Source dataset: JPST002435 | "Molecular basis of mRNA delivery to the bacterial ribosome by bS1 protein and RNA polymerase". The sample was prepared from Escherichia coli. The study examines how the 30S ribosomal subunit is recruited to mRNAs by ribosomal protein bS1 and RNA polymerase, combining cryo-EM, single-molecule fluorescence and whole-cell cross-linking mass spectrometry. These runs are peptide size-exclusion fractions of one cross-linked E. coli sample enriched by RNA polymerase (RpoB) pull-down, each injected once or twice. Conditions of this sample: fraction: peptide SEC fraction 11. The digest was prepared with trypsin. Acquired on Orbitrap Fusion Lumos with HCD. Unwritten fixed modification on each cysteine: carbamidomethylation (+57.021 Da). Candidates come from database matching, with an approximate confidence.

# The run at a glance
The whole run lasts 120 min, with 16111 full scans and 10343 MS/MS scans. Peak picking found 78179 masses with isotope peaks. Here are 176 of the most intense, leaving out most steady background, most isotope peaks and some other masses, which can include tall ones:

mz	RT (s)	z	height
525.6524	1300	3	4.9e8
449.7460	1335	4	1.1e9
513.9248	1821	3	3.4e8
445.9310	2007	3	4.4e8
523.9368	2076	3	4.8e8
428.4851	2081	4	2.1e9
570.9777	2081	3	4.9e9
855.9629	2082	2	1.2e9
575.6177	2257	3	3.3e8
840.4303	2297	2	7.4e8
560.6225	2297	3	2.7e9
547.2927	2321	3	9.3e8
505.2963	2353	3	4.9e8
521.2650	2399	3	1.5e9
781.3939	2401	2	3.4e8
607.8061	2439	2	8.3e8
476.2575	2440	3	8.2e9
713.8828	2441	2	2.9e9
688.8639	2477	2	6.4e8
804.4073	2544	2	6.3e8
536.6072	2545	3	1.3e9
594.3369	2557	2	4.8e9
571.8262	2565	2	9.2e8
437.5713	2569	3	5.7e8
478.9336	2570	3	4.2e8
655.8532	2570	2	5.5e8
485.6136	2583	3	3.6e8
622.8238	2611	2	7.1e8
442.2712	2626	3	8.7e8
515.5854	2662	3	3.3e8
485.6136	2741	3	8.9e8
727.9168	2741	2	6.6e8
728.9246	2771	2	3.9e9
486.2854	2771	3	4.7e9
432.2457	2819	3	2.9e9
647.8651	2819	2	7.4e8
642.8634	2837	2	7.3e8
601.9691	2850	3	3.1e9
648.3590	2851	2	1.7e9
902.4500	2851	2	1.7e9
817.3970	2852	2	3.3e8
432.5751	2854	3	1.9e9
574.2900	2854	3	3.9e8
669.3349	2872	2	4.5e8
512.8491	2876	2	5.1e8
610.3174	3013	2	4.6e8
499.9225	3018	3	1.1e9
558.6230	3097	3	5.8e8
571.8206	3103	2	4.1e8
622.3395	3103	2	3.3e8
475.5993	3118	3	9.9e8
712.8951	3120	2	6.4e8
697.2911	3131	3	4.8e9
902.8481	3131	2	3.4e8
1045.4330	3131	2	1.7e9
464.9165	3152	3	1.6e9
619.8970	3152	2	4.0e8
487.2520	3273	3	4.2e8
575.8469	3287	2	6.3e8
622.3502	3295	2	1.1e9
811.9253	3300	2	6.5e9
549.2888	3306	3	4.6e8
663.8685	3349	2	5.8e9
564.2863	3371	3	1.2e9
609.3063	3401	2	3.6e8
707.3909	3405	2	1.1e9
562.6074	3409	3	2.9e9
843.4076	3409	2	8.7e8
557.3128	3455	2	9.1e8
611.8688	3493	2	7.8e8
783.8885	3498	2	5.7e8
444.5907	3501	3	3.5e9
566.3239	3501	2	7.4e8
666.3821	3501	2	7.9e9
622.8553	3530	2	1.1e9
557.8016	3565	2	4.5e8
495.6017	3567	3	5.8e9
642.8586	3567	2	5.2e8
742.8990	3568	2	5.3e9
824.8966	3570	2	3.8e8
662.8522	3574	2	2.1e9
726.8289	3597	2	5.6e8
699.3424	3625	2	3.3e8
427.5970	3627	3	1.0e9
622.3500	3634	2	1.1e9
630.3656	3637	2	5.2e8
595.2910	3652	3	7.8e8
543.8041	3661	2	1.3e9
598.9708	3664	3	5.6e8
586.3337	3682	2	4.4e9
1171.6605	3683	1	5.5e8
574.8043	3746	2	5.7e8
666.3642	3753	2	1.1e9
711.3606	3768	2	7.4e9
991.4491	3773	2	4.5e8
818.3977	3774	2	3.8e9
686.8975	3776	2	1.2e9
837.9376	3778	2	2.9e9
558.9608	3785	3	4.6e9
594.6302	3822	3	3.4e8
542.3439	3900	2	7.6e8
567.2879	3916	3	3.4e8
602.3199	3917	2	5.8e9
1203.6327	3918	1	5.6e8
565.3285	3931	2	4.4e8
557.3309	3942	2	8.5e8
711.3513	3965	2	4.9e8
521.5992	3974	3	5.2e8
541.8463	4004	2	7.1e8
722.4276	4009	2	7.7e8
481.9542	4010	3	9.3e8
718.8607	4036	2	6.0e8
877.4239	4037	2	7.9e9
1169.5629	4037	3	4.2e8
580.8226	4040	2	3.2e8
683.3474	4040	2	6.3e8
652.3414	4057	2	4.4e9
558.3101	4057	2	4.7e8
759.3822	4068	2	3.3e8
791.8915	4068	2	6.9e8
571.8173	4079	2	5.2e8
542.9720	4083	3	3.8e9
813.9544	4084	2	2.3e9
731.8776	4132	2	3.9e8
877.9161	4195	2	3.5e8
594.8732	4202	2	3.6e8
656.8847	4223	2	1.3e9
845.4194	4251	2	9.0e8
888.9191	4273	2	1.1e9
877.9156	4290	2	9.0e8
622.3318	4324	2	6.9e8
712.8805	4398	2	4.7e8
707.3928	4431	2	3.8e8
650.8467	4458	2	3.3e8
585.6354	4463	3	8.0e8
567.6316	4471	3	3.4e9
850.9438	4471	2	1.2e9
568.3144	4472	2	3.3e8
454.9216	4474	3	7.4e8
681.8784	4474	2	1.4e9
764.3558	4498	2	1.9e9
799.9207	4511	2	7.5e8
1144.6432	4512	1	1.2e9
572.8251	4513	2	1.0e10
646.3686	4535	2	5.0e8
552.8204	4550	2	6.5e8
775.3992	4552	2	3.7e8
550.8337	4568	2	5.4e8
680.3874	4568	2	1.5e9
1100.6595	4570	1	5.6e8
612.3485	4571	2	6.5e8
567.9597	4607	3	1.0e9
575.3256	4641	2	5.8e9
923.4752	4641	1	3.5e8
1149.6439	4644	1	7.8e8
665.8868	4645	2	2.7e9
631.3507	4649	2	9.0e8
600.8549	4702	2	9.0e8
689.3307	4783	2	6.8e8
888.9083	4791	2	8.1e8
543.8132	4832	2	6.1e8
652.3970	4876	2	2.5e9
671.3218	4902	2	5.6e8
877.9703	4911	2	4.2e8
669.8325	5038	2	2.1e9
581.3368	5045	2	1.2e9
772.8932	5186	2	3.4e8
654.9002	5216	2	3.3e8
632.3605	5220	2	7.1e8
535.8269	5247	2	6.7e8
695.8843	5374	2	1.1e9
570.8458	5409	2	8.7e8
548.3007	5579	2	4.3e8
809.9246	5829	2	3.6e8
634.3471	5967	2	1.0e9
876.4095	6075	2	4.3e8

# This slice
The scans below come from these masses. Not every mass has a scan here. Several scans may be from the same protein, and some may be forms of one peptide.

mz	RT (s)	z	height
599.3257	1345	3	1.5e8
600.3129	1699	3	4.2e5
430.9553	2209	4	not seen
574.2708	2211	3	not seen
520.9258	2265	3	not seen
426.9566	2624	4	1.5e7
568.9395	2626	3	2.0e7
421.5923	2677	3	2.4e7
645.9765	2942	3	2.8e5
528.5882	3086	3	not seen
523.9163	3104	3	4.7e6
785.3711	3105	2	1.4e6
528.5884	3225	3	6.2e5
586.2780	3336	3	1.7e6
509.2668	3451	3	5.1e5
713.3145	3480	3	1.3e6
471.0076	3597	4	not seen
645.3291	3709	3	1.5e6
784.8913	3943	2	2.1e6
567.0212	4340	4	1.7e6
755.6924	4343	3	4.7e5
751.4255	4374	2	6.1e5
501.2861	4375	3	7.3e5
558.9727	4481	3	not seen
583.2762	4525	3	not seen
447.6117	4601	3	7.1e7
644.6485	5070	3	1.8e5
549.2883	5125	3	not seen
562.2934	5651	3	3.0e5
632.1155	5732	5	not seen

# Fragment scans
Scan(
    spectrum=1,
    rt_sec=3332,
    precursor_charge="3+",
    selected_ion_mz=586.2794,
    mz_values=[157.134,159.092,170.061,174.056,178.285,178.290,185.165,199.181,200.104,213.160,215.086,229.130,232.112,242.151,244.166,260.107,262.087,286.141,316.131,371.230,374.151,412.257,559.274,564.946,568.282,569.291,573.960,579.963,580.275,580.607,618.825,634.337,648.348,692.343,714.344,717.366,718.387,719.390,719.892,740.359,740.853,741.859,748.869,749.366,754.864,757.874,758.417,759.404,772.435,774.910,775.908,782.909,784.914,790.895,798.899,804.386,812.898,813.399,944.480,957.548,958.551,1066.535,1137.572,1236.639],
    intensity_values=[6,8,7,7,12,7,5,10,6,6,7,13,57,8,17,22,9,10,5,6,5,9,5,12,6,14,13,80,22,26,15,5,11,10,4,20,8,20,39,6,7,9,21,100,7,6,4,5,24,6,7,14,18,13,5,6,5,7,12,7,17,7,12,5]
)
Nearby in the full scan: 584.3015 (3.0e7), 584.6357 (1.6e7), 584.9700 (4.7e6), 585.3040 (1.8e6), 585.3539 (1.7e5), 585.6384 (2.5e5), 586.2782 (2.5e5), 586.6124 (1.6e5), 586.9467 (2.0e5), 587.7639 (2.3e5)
Match: CVNM[Oxidation]VADLW[Dioxidation]HAPAPK, leaning
From: Glutamate decarboxylase beta (gadB, P69911) (or a close relative), if the peptide is right
Interpreted peaks: {"W immonium": 159.092, "a2": 232.112, "y5^2+": 242.151, "y2": 244.166, "b2": 260.107, "internal NM[Oxidation]": 262.087, "internal VAD": 286.141, "b3": 374.151, "y4": 412.257, "parent-CH4SO^3+": 564.946, "y10^2+": 569.291, "parent-H2O^3+": 580.275, "parent-NH3^3+": 580.607, "y11^2+": 618.825, "y12^2+": 692.343, "y13-CH4SO^2+": 717.366, "y13-H2O^2+": 740.359, "y13-NH3^2+": 740.853, "y13^2+": 749.366, "y14^2+": 798.899, "y9": 1066.535, "y10": 1137.572, "y11": 1236.639}

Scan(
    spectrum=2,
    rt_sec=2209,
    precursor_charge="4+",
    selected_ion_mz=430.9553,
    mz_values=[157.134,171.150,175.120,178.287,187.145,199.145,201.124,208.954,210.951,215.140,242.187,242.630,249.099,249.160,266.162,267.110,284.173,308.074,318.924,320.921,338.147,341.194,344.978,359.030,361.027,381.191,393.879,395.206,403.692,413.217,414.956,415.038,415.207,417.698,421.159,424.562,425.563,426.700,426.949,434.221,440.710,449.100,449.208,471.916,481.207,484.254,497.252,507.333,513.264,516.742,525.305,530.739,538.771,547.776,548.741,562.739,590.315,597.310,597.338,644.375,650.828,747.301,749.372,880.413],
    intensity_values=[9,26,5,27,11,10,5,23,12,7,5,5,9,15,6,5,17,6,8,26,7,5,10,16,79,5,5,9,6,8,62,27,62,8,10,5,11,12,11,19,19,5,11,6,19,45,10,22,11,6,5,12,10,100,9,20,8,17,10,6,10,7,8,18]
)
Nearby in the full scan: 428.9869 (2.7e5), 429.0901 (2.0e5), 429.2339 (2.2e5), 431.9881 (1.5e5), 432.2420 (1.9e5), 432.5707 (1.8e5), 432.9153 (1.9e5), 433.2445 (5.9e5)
Match: M[Oxidation]CIFQHQYLAEHK, confident
From: Spermidine N(1)-acetyltransferase (speG, P0A952)
Interpreted peaks: {"y4^2+": 242.630, "y2-H2O": 266.162, "y2": 284.173, "b2": 308.074, "internal AEH": 338.147, "y3-H2O": 395.206, "y3": 413.217, "parent-CH4SO^4+": 414.956, "parent-CH4SO^4+ isotope": 415.207, "b3": 421.159, "parent-NH3^4+": 426.700, "parent-NH3^4+ isotope": 426.949, "y10^3+": 434.221, "y11^3+": 471.916, "b7^2+": 481.207, "y4": 484.254, "y8^2+": 513.264, "b8^2+": 562.739, "y5": 597.338, "y10^2+": 650.828}

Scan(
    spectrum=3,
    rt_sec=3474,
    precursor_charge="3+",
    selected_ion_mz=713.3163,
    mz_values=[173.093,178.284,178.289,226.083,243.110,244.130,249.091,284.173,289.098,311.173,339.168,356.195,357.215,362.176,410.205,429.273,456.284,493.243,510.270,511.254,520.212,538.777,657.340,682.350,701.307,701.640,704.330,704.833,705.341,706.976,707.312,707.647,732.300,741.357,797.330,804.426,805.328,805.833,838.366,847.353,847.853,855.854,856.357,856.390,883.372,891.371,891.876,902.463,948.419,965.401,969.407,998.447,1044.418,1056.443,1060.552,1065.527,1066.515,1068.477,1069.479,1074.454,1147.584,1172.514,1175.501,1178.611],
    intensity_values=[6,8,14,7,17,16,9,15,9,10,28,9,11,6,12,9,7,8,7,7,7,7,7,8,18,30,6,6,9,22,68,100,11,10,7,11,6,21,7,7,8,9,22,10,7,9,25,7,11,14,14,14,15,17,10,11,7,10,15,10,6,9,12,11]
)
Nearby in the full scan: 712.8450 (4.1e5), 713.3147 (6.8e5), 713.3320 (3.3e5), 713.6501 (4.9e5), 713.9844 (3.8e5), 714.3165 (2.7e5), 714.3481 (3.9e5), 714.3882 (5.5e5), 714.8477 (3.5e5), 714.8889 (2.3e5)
Match: QNLATFCQTW[Dioxidation]DDENVHK, fairly confident
From: Glutamate decarboxylase beta (gadB, P69911) (or a close relative)
Interpreted peaks: {"internal AT": 173.093, "b2-NH3": 226.083, "b2": 243.110, "y2": 284.173, "internal CQ": 289.098, "b3-NH3": 339.168, "b3": 356.195, "y6-H2O^2+": 362.176, "b4-NH3": 410.205, "b5-H2O": 510.270, "b5-NH3": 511.254, "b6-H2O": 657.340, "parent-H2O^3+": 707.312, "parent-NH3^3+": 707.647, "y11^2+": 732.300, "y6": 741.357, "y12^2+": 805.833, "y7-H2O": 838.366, "y13-H2O^2+": 847.353, "y13-H2O^2+ isotope": 847.853, "y13^2+": 856.357, "y7": 856.390, "y14^2+": 891.876, "y15^2+": 948.419, "y8-H2O": 1056.443, "y8": 1074.454, "y9": 1175.501}

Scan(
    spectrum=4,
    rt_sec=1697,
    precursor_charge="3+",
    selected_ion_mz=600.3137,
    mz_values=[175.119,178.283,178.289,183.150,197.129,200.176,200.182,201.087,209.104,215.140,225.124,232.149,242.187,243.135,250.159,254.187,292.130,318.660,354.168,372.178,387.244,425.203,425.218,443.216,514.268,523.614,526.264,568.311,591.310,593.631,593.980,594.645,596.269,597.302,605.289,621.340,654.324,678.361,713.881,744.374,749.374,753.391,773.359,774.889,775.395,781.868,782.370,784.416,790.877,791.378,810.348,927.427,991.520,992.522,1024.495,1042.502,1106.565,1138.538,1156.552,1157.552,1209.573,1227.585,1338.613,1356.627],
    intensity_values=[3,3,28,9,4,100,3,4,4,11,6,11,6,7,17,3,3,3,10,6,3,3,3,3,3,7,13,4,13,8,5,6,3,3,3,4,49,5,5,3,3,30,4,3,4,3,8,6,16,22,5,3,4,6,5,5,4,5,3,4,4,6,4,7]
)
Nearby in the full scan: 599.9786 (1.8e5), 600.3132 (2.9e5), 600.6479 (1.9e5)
Match: not identified

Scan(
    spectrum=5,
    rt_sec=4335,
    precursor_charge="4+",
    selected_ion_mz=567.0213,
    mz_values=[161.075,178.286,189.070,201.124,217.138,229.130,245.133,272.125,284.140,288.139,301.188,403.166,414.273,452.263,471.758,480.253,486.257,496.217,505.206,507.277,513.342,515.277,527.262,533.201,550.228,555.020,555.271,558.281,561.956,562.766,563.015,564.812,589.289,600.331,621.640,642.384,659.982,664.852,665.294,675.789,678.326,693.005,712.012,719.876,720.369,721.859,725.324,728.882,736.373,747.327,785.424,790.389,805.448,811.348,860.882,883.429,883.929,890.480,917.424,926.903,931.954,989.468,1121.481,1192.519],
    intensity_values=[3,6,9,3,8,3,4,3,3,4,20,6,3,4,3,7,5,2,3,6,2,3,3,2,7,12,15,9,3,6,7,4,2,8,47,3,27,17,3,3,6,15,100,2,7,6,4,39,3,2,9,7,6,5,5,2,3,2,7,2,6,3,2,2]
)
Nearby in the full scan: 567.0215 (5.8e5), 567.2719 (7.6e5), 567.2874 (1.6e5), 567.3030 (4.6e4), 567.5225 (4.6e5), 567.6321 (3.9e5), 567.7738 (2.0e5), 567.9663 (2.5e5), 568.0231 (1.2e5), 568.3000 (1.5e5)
Match: MGVDPWHNWEAHYEVLPGK, confident
From: DNA topoisomerase 1 (topA, P06612)
Interpreted peaks: {"a2": 161.075, "b2": 189.070, "internal GVD": 272.125, "internal PW": 284.140, "b3": 288.139, "y3": 301.188, "b4": 403.166, "y4": 414.273, "y8^2+": 471.758, "y9^2+": 507.277, "y5": 513.342, "y13^3+": 527.262, "parent-NH3^4+": 562.766, "parent-NH3^4+ isotope": 563.015, "y14^3+": 589.289, "y15^3+": 621.640, "y6": 642.384, "y16^3+": 659.982, "y17^3+": 693.005, "y18^3+": 712.012, "y12^2+": 721.859, "y13^2+": 790.389, "y7": 805.448, "y14^2+": 883.429, "y14^2+ isotope": 883.929, "y15^2+": 931.954, "y16^2+": 989.468}

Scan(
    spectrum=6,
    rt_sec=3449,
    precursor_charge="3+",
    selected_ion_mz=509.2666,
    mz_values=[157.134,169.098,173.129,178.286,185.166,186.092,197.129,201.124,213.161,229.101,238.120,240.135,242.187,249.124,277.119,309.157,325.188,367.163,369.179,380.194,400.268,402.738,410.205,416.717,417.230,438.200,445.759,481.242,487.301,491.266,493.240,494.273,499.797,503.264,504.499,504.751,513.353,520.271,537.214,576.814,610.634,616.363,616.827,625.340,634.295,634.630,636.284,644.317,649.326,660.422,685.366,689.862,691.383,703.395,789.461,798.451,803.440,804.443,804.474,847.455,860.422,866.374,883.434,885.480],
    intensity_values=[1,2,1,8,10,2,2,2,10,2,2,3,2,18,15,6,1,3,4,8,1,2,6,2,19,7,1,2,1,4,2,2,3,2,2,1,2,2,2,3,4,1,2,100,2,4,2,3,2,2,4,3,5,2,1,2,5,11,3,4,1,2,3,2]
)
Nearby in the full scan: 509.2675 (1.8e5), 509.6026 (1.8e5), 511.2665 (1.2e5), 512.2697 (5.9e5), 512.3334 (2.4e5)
Match: FEPIRPYE[Methyl]FTGR, tentative or FEPIRPYEFTGR[Methyl], tentative
Localization is not certain.
From: Sulfite reductase [NADPH] hemoprotein beta-component (cysI, Q8X7U2)
Interpreted peaks under the best match: {"a2": 249.124, "b2": 277.119, "y10^3+": 417.230, "parent-H2O^3+": 503.264, "y8^2+": 520.271, "y9^2+": 576.814, "y10-NH3^2+": 616.827, "y10^2+": 625.340, "y11^2+": 689.862, "y7": 883.434}

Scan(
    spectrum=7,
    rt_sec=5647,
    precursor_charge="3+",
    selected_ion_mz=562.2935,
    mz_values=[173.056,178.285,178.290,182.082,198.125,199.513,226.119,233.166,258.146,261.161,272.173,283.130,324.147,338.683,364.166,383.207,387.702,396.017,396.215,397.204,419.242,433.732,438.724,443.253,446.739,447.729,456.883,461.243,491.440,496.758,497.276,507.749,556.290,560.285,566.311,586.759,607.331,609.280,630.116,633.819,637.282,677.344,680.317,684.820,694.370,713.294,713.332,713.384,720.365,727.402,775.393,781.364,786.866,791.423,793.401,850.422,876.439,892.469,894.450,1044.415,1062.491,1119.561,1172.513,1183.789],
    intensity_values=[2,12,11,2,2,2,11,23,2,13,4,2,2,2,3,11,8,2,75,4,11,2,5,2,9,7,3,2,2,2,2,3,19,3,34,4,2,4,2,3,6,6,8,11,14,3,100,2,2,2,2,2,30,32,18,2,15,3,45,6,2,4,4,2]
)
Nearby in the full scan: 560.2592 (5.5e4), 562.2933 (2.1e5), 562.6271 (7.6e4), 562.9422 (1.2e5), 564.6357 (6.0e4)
Match: N[Deamidated]GLWHALTPQFFPR, confident
From: 2-C-methyl-D-erythritol 4-phosphate cytidylyltransferase (ispD, Q8X7Y4)
Interpreted peaks: {"b2": 173.056, "internal PQ-CO": 198.125, "internal PQ": 226.119, "a3": 258.146, "y2": 272.173, "internal WH": 324.147, "y6-NH3^2+": 387.702, "y6^2+": 396.215, "b7^2+": 397.204, "y3": 419.242, "b8-H2O^2+": 438.724, "y7^2+": 446.739, "b8^2+": 447.729, "parent-H2O^3+": 556.290, "b10^2+": 560.285, "y4": 566.311, "y10^2+": 607.331, "b5": 609.280, "b11^2+": 633.819, "y5-NH3": 677.344, "b6": 680.317, "y5": 694.370, "b7-H2O": 775.393, "y6": 791.423, "b7": 793.401, "b8-H2O": 876.439, "y7": 892.469, "b8": 894.450, "b10": 1119.561}

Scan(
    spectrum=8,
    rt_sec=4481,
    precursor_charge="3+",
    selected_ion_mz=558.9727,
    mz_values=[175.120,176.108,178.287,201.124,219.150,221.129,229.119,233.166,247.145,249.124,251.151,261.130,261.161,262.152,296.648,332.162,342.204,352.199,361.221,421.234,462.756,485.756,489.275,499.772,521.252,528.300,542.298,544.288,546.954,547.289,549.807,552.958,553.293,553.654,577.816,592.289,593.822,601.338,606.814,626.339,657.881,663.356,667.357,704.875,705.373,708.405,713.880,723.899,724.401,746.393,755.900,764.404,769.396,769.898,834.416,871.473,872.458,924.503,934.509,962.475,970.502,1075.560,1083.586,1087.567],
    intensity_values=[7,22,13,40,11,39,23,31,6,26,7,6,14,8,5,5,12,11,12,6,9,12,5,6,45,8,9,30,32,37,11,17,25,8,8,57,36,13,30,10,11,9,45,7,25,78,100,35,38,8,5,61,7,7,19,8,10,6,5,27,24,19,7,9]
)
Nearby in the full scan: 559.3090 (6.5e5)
Match: DILFVYGQIHNTVR, confident
From: Pyrimidine/purine nucleotide 5'-monophosphate nucleosidase (ppnN, P0ADS0)
Interpreted peaks: {"y1": 175.120, "a2": 201.124, "b2": 229.119, "b3": 342.204, "y8^2+": 462.756, "b4": 489.275, "y9^2+": 544.288, "parent-NH3^3+": 553.293, "b10^2+": 593.822, "y5": 626.339, "y11^2+": 667.357, "y12^2+": 723.899, "y12^2+ isotope": 724.401, "y8": 924.503, "y9": 1087.567}
Probable second peptide in the scan: FTTIHIQELACVSR, charge 3, m/z 558.96; its peaks: b2 249.124, y2 262.152, y3 361.221, y4 521.252, y5 592.289, y6 705.373, y7 834.416, y8 962.475, b8 970.502, y9 1075.560, b9 1083.586

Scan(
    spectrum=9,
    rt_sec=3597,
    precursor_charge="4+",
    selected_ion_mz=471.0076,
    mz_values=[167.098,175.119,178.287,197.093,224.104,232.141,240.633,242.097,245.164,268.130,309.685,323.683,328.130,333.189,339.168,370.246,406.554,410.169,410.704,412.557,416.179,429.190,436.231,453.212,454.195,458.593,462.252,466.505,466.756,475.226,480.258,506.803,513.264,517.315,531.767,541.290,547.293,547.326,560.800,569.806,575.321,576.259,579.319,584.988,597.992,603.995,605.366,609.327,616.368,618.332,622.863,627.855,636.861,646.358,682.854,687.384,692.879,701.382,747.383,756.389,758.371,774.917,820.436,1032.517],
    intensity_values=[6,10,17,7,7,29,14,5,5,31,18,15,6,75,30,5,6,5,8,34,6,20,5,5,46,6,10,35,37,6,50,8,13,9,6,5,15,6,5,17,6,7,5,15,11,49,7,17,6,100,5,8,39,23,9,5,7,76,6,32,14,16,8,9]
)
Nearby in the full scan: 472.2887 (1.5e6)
Match: AGIKFEPIRPYEFTGR, confident
From: Sulfite reductase [NADPH] hemoprotein beta-component (cysI, Q8X7U2)
Interpreted peaks: {"y3^2+": 167.098, "y1": 175.119, "y2": 232.141, "y4^2+": 240.633, "b6^2+": 323.683, "y3": 333.189, "b4": 370.246, "y10^3+": 412.557, "y4-H2O": 462.252, "parent-H2O^4+": 466.505, "parent-NH3^4+": 466.756, "y4": 480.258, "b9^2+": 506.803, "y8^2+": 513.264, "b5": 517.315, "y13^3+": 547.293, "y9-H2O^2+": 560.800, "y9^2+": 569.806, "y14^3+": 584.988, "y15^3+": 603.995, "y10-H2O^2+": 609.327, "y10^2+": 618.332, "b11-H2O^2+": 627.855, "b11^2+": 636.861, "b6": 646.358, "y11^2+": 682.854, "b12^2+": 701.382, "y12-H2O^2+": 747.383, "y12^2+": 756.389, "b13^2+": 774.917, "y13^2+": 820.436}

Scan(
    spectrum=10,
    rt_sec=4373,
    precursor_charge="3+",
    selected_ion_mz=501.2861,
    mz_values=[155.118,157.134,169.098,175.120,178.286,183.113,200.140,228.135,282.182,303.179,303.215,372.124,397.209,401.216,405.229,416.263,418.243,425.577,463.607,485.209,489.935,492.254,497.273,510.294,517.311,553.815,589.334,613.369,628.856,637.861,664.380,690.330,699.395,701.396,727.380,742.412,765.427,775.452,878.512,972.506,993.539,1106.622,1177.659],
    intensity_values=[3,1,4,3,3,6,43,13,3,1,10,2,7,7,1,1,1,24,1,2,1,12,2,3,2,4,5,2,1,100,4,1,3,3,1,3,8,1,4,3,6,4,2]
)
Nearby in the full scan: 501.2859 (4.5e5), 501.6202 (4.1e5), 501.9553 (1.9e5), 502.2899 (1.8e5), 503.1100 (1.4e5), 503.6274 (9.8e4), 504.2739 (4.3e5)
Match: NLPALDITFVDKR, confident
From: Exodeoxyribonuclease I (sbcB, P04995)
Interpreted peaks: {"internal PA": 169.098, "y1": 175.120, "a2": 200.140, "b2": 228.135, "internal LPA": 282.182, "y2": 303.215, "internal PALD": 397.209, "y3-NH3": 401.216, "y3": 418.243, "y11^3+": 425.577, "y8^2+": 497.273, "internal PALDI": 510.294, "y4": 517.311, "y9^2+": 553.815, "y10^2+": 589.334, "y11-H2O^2+": 628.856, "y11^2+": 637.861, "y5": 664.380, "y6": 765.427, "y7": 878.512, "y8": 993.539, "y9": 1106.622, "y10": 1177.659}

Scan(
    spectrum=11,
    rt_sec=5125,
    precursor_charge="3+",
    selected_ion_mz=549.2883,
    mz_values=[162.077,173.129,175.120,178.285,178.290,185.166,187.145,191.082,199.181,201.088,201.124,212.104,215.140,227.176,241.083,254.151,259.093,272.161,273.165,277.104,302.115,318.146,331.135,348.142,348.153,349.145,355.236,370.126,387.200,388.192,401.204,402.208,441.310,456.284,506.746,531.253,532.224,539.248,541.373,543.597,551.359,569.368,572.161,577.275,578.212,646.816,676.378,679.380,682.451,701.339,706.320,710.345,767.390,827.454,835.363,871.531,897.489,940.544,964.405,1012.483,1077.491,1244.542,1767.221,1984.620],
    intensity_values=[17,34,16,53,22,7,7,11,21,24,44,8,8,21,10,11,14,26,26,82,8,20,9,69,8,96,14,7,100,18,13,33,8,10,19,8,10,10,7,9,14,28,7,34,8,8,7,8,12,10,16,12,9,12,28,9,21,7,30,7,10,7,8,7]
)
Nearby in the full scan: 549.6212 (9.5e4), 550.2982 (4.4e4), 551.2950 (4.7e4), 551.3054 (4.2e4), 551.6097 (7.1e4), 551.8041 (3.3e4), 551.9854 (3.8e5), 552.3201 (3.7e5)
Match: LLQTLIEEEW[Trp->Kynurenin]PDR, fairly confident
From: ATP-dependent RNA helicase RhlB (rhlB, P0A8J8)
Interpreted peaks: {"y1": 175.120, "a2": 199.181, "b2": 227.176, "b3": 355.236, "y3": 387.200, "b4": 456.284, "y8^2+": 539.248, "a5": 541.373, "b5-H2O": 551.359, "b5": 569.368, "y4": 577.275, "internal EEEW[Trp->Kynurenin]": 578.212, "b6": 682.451, "y11-H2O^2+": 701.339, "y5": 706.320, "y11^2+": 710.345, "y6": 835.363, "b8": 940.544, "y7": 964.405, "y8": 1077.491}

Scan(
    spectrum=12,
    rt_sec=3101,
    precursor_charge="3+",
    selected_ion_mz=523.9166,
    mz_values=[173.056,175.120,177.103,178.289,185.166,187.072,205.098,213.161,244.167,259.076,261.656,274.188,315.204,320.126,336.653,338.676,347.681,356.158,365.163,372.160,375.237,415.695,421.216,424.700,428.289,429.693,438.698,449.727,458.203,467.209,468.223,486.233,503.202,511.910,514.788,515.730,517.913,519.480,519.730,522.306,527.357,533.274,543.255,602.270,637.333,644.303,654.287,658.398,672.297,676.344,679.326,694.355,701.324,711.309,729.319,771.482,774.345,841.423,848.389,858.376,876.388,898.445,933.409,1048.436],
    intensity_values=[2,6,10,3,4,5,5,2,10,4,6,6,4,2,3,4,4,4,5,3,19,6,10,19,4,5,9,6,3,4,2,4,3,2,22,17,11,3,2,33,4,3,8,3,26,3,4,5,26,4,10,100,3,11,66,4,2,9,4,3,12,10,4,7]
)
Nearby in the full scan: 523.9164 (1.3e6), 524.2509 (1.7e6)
Match: EREAGEGFGDFTVR, confident
From: Sulfite reductase [NADPH] hemoprotein beta-component (cysI, Q8X7U2)
Interpreted peaks: {"internal GD": 173.056, "y1": 175.120, "internal GF-CO": 177.103, "internal GE": 187.072, "internal GF": 205.098, "y4^2+": 261.656, "y2": 274.188, "internal FGD": 320.126, "b6^2+": 336.653, "y6-H2O^2+": 338.676, "y6^2+": 347.681, "b7-H2O^2+": 356.158, "b7^2+": 365.163, "y3": 375.237, "y7^2+": 421.216, "b8-H2O^2+": 429.693, "b8^2+": 438.698, "y8^2+": 449.727, "b9-H2O^2+": 458.203, "b9^2+": 467.209, "b4-H2O": 468.223, "b4": 486.233, "parent-H2O^3+": 517.913, "y4": 522.306, "b5": 543.255, "y5": 637.333, "a6": 644.303, "b6-H2O": 654.287, "b6": 672.297, "y6-H2O": 676.344, "y6": 694.355, "a7": 701.324, "b7-H2O": 711.309, "b7": 729.319, "y7": 841.423, "a8": 848.389, "b8-H2O": 858.376, "b8": 876.388, "y8": 898.445, "b9": 933.409, "b10": 1048.436}

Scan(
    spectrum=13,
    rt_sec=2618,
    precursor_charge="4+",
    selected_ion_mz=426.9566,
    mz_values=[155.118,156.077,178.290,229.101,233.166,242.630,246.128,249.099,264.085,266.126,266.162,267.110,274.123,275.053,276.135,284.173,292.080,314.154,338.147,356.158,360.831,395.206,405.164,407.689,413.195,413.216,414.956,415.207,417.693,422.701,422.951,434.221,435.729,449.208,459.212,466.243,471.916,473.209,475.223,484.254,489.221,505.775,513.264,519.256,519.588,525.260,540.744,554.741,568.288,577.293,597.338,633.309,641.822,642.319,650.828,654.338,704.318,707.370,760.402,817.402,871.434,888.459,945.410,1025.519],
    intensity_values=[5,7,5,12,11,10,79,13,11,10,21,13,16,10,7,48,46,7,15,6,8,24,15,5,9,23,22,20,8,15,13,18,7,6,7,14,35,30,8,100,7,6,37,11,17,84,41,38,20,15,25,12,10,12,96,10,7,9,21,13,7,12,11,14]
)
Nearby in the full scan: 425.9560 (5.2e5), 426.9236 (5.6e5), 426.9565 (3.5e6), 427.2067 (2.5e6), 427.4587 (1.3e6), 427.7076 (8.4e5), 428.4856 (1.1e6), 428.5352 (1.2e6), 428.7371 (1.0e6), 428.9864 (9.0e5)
Against scan 2, this peptide measures about 15.99 Da lighter. Shared peaks include that scan's y3, y4, y4^2+, y5, y8^2+, y10^2+, y10^3+ and y11^3+. Moved by the same mass, divided by the ion's charge: scan 2's b2 to 292.080, b3 to 405.164, b7^2+ to 473.209, b8^2+ to 554.741.
Match: MCIFQHQYLAEHK, confident
From: Spermidine N(1)-acetyltransferase (speG, P0A952)
Interpreted peaks: {"y4^2+": 242.630, "internal CI-CO": 246.128, "internal EH-H2O": 249.099, "a2": 264.085, "internal QH": 266.126, "y2-H2O": 266.162, "internal EH": 267.110, "internal CI": 274.123, "internal FQ": 276.135, "y2": 284.173, "b2": 292.080, "internal AEH": 338.147, "y3-H2O": 395.206, "b3": 405.164, "internal FQH": 413.195, "y3": 413.216, "parent-NH3^4+": 422.701, "parent-NH3^4+ isotope": 422.951, "y10^3+": 434.221, "y7-H2O^2+": 435.729, "y4-H2O": 466.243, "y11^3+": 471.916, "b7^2+": 473.209, "y4": 484.254, "y8^2+": 513.264, "y12^3+": 525.260, "b8^2+": 554.741, "y9-H2O^2+": 568.288, "y9^2+": 577.293, "y5": 597.338, "y10-H2O^2+": 641.822, "y10-NH3^2+": 642.319, "y10^2+": 650.828, "y11^2+": 707.370, "y6": 760.402, "y7-NH3": 871.434, "y7": 888.459, "b7": 945.410, "y8": 1025.519}

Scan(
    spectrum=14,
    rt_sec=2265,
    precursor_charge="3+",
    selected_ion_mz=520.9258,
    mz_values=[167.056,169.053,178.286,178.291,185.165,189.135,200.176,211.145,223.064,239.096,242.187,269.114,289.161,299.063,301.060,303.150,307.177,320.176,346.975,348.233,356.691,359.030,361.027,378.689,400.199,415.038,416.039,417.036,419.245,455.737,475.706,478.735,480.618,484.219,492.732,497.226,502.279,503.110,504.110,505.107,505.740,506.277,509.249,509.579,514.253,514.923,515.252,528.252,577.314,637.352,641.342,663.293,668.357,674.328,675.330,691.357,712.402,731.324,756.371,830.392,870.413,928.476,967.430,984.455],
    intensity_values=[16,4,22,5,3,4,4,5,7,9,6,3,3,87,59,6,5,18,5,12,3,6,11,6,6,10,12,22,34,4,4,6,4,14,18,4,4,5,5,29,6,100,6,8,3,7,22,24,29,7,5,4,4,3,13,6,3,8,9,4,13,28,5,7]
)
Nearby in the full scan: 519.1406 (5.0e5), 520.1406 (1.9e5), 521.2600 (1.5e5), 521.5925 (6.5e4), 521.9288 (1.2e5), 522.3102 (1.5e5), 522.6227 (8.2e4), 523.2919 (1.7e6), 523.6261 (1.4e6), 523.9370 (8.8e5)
Match: YVHQLDNNASVMR[Methyl], fairly confident
From: Spermidine N(1)-acetyltransferase (speG, P0A952)
Interpreted peaks: {"y1": 189.135, "y5^2+": 289.161, "y2-NH3": 303.150, "y2": 320.176, "b6^2+": 378.689, "b3": 400.199, "y3": 419.245, "b8-NH3^2+": 484.219, "b8^2+": 492.732, "y4": 506.277, "parent-H2O^3+": 514.923, "parent-NH3^3+": 515.252, "y5": 577.314, "b5": 641.342, "y6-NH3": 674.328, "y6": 691.357, "b6": 756.371, "b7": 870.413, "b8-NH3": 967.430, "b8": 984.455}

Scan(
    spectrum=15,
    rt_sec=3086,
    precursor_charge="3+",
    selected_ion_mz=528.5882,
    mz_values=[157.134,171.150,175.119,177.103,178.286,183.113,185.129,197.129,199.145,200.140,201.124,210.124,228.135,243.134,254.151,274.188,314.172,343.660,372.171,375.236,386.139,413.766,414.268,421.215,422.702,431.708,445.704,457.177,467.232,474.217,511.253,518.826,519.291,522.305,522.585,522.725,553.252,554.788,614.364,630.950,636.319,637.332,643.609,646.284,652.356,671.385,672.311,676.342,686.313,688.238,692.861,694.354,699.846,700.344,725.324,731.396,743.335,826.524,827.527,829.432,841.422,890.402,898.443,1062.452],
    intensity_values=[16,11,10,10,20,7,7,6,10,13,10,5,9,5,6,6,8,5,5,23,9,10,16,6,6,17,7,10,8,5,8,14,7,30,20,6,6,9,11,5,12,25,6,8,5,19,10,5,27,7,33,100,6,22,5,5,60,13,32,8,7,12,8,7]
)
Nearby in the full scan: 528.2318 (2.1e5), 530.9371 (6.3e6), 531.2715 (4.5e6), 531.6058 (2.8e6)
Match: E[Methyl]REAGEGFGDFTVR, doubtful or EREAGE[Methyl]GFGDFTVR, doubtful or ERE[Methyl]AGEGFGDFTVR, doubtful or ER[Methyl]EAGEGFGDFTVR, doubtful
Localization is not certain.
From: Sulfite reductase [NADPH] hemoprotein beta-component (cysI, Q8X7U2)
Interpreted peaks under the best match: {"y1": 175.119, "internal TV-H2O": 183.113, "internal TV": 201.124, "y2": 274.188, "b6^2+": 343.660, "b7^2+": 372.171, "y3": 375.236, "y7^2+": 421.215, "b8^2+": 445.704, "b9^2+": 474.217, "y4": 522.305, "parent-H2O^3+": 522.585, "b10-H2O^2+": 522.725, "y5": 637.332, "y6-H2O": 676.342, "b6": 686.313, "y6": 694.354, "b7-H2O": 725.324, "b7": 743.335, "y7": 841.422, "b8": 890.402, "y8": 898.443, "b10": 1062.452}

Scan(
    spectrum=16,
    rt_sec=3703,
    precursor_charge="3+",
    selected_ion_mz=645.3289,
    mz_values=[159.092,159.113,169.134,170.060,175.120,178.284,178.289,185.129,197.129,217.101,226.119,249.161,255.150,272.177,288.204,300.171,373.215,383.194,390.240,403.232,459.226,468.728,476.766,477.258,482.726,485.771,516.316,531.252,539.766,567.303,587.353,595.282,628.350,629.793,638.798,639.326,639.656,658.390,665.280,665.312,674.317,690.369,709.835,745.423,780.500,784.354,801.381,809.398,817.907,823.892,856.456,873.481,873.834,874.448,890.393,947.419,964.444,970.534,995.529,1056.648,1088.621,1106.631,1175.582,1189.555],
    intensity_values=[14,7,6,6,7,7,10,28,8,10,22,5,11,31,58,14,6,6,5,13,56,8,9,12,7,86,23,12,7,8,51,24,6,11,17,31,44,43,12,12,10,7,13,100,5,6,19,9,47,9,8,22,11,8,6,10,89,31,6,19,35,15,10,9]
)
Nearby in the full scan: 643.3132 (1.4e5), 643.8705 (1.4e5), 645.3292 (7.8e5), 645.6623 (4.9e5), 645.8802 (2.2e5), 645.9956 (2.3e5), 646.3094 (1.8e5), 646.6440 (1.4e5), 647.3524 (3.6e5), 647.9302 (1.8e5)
Match: WIDKEEYPQSAAIDLR, confident
From: Glutamate decarboxylase beta (gadB, P69911) (or a close relative)
Interpreted peaks: {"W immonium": 159.092, "y1": 175.120, "internal AI": 185.129, "internal PQ": 226.119, "a2": 272.177, "y2": 288.204, "b2": 300.171, "y7^2+": 373.215, "y3": 403.232, "y9-H2O^2+": 476.766, "y9-NH3^2+": 477.258, "b7^2+": 482.726, "y9^2+": 485.771, "y4": 516.316, "b8^2+": 531.252, "y10^2+": 567.303, "y5": 587.353, "b9^2+": 595.282, "b10-H2O^2+": 629.793, "b10^2+": 638.798, "parent-H2O^3+": 639.326, "parent-NH3^3+": 639.656, "y6": 658.390, "b11-H2O^2+": 665.312, "b11^2+": 674.317, "b12^2+": 709.835, "y7": 745.423, "b6-NH3": 784.354, "b6": 801.381, "y14-NH3^2+": 809.398, "y14^2+": 817.907, "b14^2+": 823.892, "y8-NH3": 856.456, "y8": 873.481, "y15^2+": 874.448, "b7-NH3": 947.419, "b7": 964.444, "y9": 970.534, "b9": 1189.555}

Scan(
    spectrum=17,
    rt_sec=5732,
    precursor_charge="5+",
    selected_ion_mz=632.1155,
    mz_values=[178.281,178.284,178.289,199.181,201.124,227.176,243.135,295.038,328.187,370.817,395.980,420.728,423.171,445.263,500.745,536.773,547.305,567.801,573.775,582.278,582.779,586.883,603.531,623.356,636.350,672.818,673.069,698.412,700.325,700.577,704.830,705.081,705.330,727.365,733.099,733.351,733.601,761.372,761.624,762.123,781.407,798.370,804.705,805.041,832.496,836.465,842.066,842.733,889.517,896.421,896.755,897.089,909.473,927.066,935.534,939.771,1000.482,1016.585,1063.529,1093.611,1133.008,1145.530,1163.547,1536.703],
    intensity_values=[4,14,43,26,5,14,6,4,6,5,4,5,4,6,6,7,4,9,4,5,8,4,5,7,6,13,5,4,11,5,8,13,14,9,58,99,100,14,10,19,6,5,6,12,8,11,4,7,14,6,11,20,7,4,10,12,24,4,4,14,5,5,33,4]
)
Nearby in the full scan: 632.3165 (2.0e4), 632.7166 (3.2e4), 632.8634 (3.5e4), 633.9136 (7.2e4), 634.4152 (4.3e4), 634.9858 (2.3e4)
Match: unknown

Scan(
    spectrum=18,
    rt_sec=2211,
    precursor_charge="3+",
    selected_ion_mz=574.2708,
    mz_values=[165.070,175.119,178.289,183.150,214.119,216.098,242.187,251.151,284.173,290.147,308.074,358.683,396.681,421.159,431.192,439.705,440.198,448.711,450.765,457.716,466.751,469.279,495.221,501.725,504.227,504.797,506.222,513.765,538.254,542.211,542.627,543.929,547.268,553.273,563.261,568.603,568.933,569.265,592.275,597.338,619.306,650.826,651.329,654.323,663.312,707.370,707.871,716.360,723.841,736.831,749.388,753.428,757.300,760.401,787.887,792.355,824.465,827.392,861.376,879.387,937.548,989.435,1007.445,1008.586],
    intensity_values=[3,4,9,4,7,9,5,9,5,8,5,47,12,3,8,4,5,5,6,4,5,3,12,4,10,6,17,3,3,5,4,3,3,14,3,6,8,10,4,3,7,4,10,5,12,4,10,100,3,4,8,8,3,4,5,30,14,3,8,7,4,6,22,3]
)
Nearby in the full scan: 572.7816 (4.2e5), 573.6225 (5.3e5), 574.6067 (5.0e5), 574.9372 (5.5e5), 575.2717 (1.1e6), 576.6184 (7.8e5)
The same neutral mass as scan 2, in a different charge state and at about the same time. Shared peaks include scan 2's b2, b3, y2, y5 and y10^2+.
Match: M[Oxidation]CIFQHQYLAEHK, fairly confident
From: Spermidine N(1)-acetyltransferase (speG, P0A952)
Interpreted peaks: {"y2": 284.173, "b2": 308.074, "b3": 421.159, "b4-CH4SO": 504.227, "y5": 597.338, "y10^2+": 650.826, "y11^2+": 707.370, "y6": 760.401}
Probable second peptide in the scan: LHPEDAESQPLTDDR, charge 3, m/z 574.94; its peaks: y1 175.119, b2 251.151, y2 290.147, y4 506.222, b5 592.275, y5 619.306, b6 663.312, y6 716.360, b7 792.355, b8 879.387, b9 1007.445

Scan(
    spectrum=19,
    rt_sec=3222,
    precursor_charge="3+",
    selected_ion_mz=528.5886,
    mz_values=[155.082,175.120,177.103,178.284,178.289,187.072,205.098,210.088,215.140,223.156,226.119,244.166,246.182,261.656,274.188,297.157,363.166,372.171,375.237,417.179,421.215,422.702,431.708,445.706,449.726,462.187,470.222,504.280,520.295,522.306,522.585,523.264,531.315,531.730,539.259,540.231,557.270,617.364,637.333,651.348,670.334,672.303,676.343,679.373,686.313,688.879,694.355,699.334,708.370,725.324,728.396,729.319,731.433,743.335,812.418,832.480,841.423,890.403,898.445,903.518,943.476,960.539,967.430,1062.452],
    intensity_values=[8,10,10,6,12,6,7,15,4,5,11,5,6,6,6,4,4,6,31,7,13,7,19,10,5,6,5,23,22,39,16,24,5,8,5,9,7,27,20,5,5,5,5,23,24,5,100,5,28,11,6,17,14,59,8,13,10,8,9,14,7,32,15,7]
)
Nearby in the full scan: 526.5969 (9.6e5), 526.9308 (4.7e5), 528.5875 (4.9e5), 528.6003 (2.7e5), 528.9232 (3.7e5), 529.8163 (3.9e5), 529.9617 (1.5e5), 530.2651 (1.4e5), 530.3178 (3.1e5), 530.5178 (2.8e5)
Match: E[Methyl]REAGEGFGDFTVR, doubtful or ERE[Methyl]AGEGFGDFTVR, doubtful or ER[Methyl]EAGEGFGDFTVR, doubtful
Localization is not certain.
From: Sulfite reductase [NADPH] hemoprotein beta-component (cysI, Q8X7U2)
Interpreted peaks under the best match: {"y1": 175.120, "internal GF-CO": 177.103, "internal GE": 187.072, "internal GF": 205.098, "y4^2+": 261.656, "y2": 274.188, "b7-H2O^2+": 363.166, "b7^2+": 372.171, "y3": 375.237, "y7^2+": 421.215, "b8^2+": 445.706, "y8^2+": 449.726, "y4": 522.306, "parent-H2O^3+": 522.585, "b10^2+": 531.730, "b5-H2O": 539.259, "b5": 557.270, "y5": 637.333, "y6-H2O": 676.343, "b6": 686.313, "y6": 694.355, "b7-H2O": 725.324, "b7": 743.335, "y7": 841.423, "b8": 890.403, "y8": 898.445, "b10": 1062.452}

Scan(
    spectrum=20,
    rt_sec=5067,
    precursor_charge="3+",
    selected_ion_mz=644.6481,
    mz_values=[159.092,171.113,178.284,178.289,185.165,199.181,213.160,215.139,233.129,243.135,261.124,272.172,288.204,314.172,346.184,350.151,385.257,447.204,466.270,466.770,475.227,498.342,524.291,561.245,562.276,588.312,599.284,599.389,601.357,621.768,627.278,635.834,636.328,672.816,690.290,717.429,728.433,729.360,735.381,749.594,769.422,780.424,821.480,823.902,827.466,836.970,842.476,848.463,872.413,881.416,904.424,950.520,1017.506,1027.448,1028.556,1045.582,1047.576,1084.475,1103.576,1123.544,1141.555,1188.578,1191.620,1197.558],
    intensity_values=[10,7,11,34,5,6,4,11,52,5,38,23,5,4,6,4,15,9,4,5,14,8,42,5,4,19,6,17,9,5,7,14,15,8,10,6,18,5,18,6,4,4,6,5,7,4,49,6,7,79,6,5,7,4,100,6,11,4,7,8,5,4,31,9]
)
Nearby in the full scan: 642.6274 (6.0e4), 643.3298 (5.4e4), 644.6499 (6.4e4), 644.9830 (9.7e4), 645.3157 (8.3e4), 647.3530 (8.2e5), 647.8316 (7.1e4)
Match: GIDDNW[Dioxidation]HLTLFIENGR, doubtful
From: Sulfite reductase [NADPH] hemoprotein beta-component (cysI, Q8X7U2), if the peptide is right
Interpreted peaks: {"W immonium": 159.092, "b2": 171.113, "y3": 346.184, "y4": 475.227, "y5": 588.312, "b10^2+": 599.284, "b11^2+": 672.816, "b12^2+": 729.360, "y6": 735.381, "y13^2+": 823.902, "y7": 848.463, "y14-H2O^2+": 872.413, "y14^2+": 881.416, "b9": 1084.475, "b10": 1197.558}

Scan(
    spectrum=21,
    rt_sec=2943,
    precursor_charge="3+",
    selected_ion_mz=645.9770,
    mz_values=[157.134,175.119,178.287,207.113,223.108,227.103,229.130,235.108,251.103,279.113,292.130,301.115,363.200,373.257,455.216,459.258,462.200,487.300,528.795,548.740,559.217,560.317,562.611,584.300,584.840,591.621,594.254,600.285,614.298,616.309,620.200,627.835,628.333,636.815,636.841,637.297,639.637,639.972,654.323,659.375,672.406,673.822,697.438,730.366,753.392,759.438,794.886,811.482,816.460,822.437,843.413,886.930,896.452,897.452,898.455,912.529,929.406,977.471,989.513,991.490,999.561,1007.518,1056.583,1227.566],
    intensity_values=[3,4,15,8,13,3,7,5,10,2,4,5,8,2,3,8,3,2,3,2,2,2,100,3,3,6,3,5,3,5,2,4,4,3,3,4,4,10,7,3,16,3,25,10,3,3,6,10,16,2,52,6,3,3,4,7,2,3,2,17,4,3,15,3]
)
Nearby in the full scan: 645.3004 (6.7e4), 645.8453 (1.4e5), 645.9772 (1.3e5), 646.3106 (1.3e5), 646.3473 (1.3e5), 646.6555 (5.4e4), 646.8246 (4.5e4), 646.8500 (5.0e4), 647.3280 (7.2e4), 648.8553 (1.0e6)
Match: YSPELDSHGQYSLPASGK, confident
From: Inhibitor of g-type lysozyme (pliG, P76002)
Interpreted peaks: {"a2": 223.108, "b2": 251.103, "internal PELD": 455.216, "y5": 459.258, "b10-H2O^2+": 548.740, "y16^3+": 562.611, "y17^3+": 591.621, "y12^2+": 616.309, "parent-H2O^3+": 639.972, "y7": 659.375, "y13^2+": 673.822, "y14^2+": 730.366, "y15^2+": 794.886, "y8": 822.437, "y16^2+": 843.413, "y17^2+": 886.930, "b8": 929.406, "y10-H2O": 989.513, "y10": 1007.518}

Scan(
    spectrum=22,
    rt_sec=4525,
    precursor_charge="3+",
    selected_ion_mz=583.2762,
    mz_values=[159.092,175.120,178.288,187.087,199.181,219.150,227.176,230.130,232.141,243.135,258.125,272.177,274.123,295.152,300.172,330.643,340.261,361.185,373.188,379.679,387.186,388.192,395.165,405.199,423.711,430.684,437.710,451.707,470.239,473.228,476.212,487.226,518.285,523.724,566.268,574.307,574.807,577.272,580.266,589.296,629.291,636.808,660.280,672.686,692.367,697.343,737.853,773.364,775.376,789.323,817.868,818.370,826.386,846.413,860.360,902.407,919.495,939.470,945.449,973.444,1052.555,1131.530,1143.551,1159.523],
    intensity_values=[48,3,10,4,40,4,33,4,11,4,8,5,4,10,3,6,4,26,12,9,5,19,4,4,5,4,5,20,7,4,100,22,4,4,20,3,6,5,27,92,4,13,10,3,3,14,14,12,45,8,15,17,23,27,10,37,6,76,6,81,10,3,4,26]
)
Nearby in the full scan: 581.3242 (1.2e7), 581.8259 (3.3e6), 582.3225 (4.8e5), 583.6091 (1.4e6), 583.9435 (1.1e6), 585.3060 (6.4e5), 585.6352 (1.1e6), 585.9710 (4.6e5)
Match: LCDRDIEAWLDEGR, confident
From: dCTP deaminase (dcd, P63902)
Interpreted peaks: {"W immonium": 159.092, "y1": 175.120, "internal AW-CO": 230.130, "y2": 232.141, "internal IE": 243.135, "internal AW": 258.125, "internal WL-CO": 272.177, "b2": 274.123, "y5^2+": 295.152, "internal WL": 300.172, "b5^2+": 330.643, "y3": 361.185, "y6-NH3^2+": 379.679, "b6^2+": 387.186, "y6^2+": 388.192, "y7^2+": 423.711, "b7^2+": 451.707, "y4": 476.212, "b8^2+": 487.226, "parent-H2O^3+": 577.272, "b9^2+": 580.266, "y5": 589.296, "b10^2+": 636.808, "b5": 660.280, "y12^2+": 737.853, "b6": 773.364, "y6": 775.376, "y13^2+": 817.868, "y13^2+ isotope": 818.370, "y7": 846.413, "b7": 902.407, "a8": 945.449, "b8": 973.444, "a9": 1131.530, "b9": 1159.523}

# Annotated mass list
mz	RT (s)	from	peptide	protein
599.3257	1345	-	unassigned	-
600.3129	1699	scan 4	unassigned	-
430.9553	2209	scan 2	M[Oxidation]CIFQHQYLAEHK	speG
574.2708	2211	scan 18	M[Oxidation]CIFQHQYLAEHK	speG
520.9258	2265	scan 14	YVHQLDNNASVMR[Methyl]	speG
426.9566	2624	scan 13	MCIFQHQYLAEHK	speG
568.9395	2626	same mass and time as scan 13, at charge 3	MCIFQHQYLAEHK	speG
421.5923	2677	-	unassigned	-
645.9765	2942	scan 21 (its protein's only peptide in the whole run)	YSPELDSHGQYSLPASGK	pliG (rests on one peptide)
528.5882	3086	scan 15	E[Methyl]REAGEGFGDFTVR (site uncertain)	cysI
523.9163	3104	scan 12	EREAGEGFGDFTVR	cysI
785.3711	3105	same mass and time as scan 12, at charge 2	EREAGEGFGDFTVR	cysI
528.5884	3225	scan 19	E[Methyl]REAGEGFGDFTVR (site uncertain)	cysI
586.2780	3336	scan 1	CVNM[Oxidation]VADLW[Dioxidation]HAPAPK (uncertain)	gadB (or a close relative), if the peptide is right
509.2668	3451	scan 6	FEPIRPYE[Methyl]FTGR (site uncertain)	cysI
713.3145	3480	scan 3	QNLATFCQTW[Dioxidation]DDENVHK	gadB (or a close relative)
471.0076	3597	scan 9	AGIKFEPIRPYEFTGR	cysI
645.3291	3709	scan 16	WIDKEEYPQSAAIDLR	gadB (or a close relative)
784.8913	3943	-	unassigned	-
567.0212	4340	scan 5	MGVDPWHNWEAHYEVLPGK	topA
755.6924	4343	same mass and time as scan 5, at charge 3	MGVDPWHNWEAHYEVLPGK	topA
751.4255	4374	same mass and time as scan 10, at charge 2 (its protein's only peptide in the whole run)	NLPALDITFVDKR	sbcB (rests on one peptide)
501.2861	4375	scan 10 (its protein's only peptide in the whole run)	NLPALDITFVDKR	sbcB (rests on one peptide)
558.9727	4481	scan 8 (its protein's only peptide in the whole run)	DILFVYGQIHNTVR	ppnN (rests on one peptide)
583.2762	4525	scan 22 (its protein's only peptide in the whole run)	LCDRDIEAWLDEGR	dcd (rests on one peptide)
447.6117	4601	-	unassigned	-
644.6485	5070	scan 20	GIDDNW[Dioxidation]HLTLFIENGR (only a guess)	cysI, if the peptide is right
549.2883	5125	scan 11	LLQTLIEEEW[Trp->Kynurenin]PDR	rhlB
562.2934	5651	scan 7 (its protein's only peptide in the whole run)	N[Deamidated]GLWHALTPQFFPR	ispD (rests on one peptide)
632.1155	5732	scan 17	unassigned	-

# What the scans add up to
- Scans 2, 13, 14 and 18: 2 peptides of Spermidine N(1)-acetyltransferase (speG, P0A952). These scans cover residues 19-31 and 162-174 of its 186 residues.
- Scans 3 and 16: 2 peptides of Glutamate decarboxylase beta (gadB, P69911). These scans cover residues 58-74 and 84-99 of its 466 residues. Each could also come from a close relative. Scan 1 may belong here too.
- Scans 6, 9, 12, 15 and 19: 3 peptides of Sulfite reductase [NADPH] hemoprotein beta-component (cysI, Q8X7U2). These scans cover residues 327-342 and 541-554 of its 570 residues. Scan 20 may belong here too.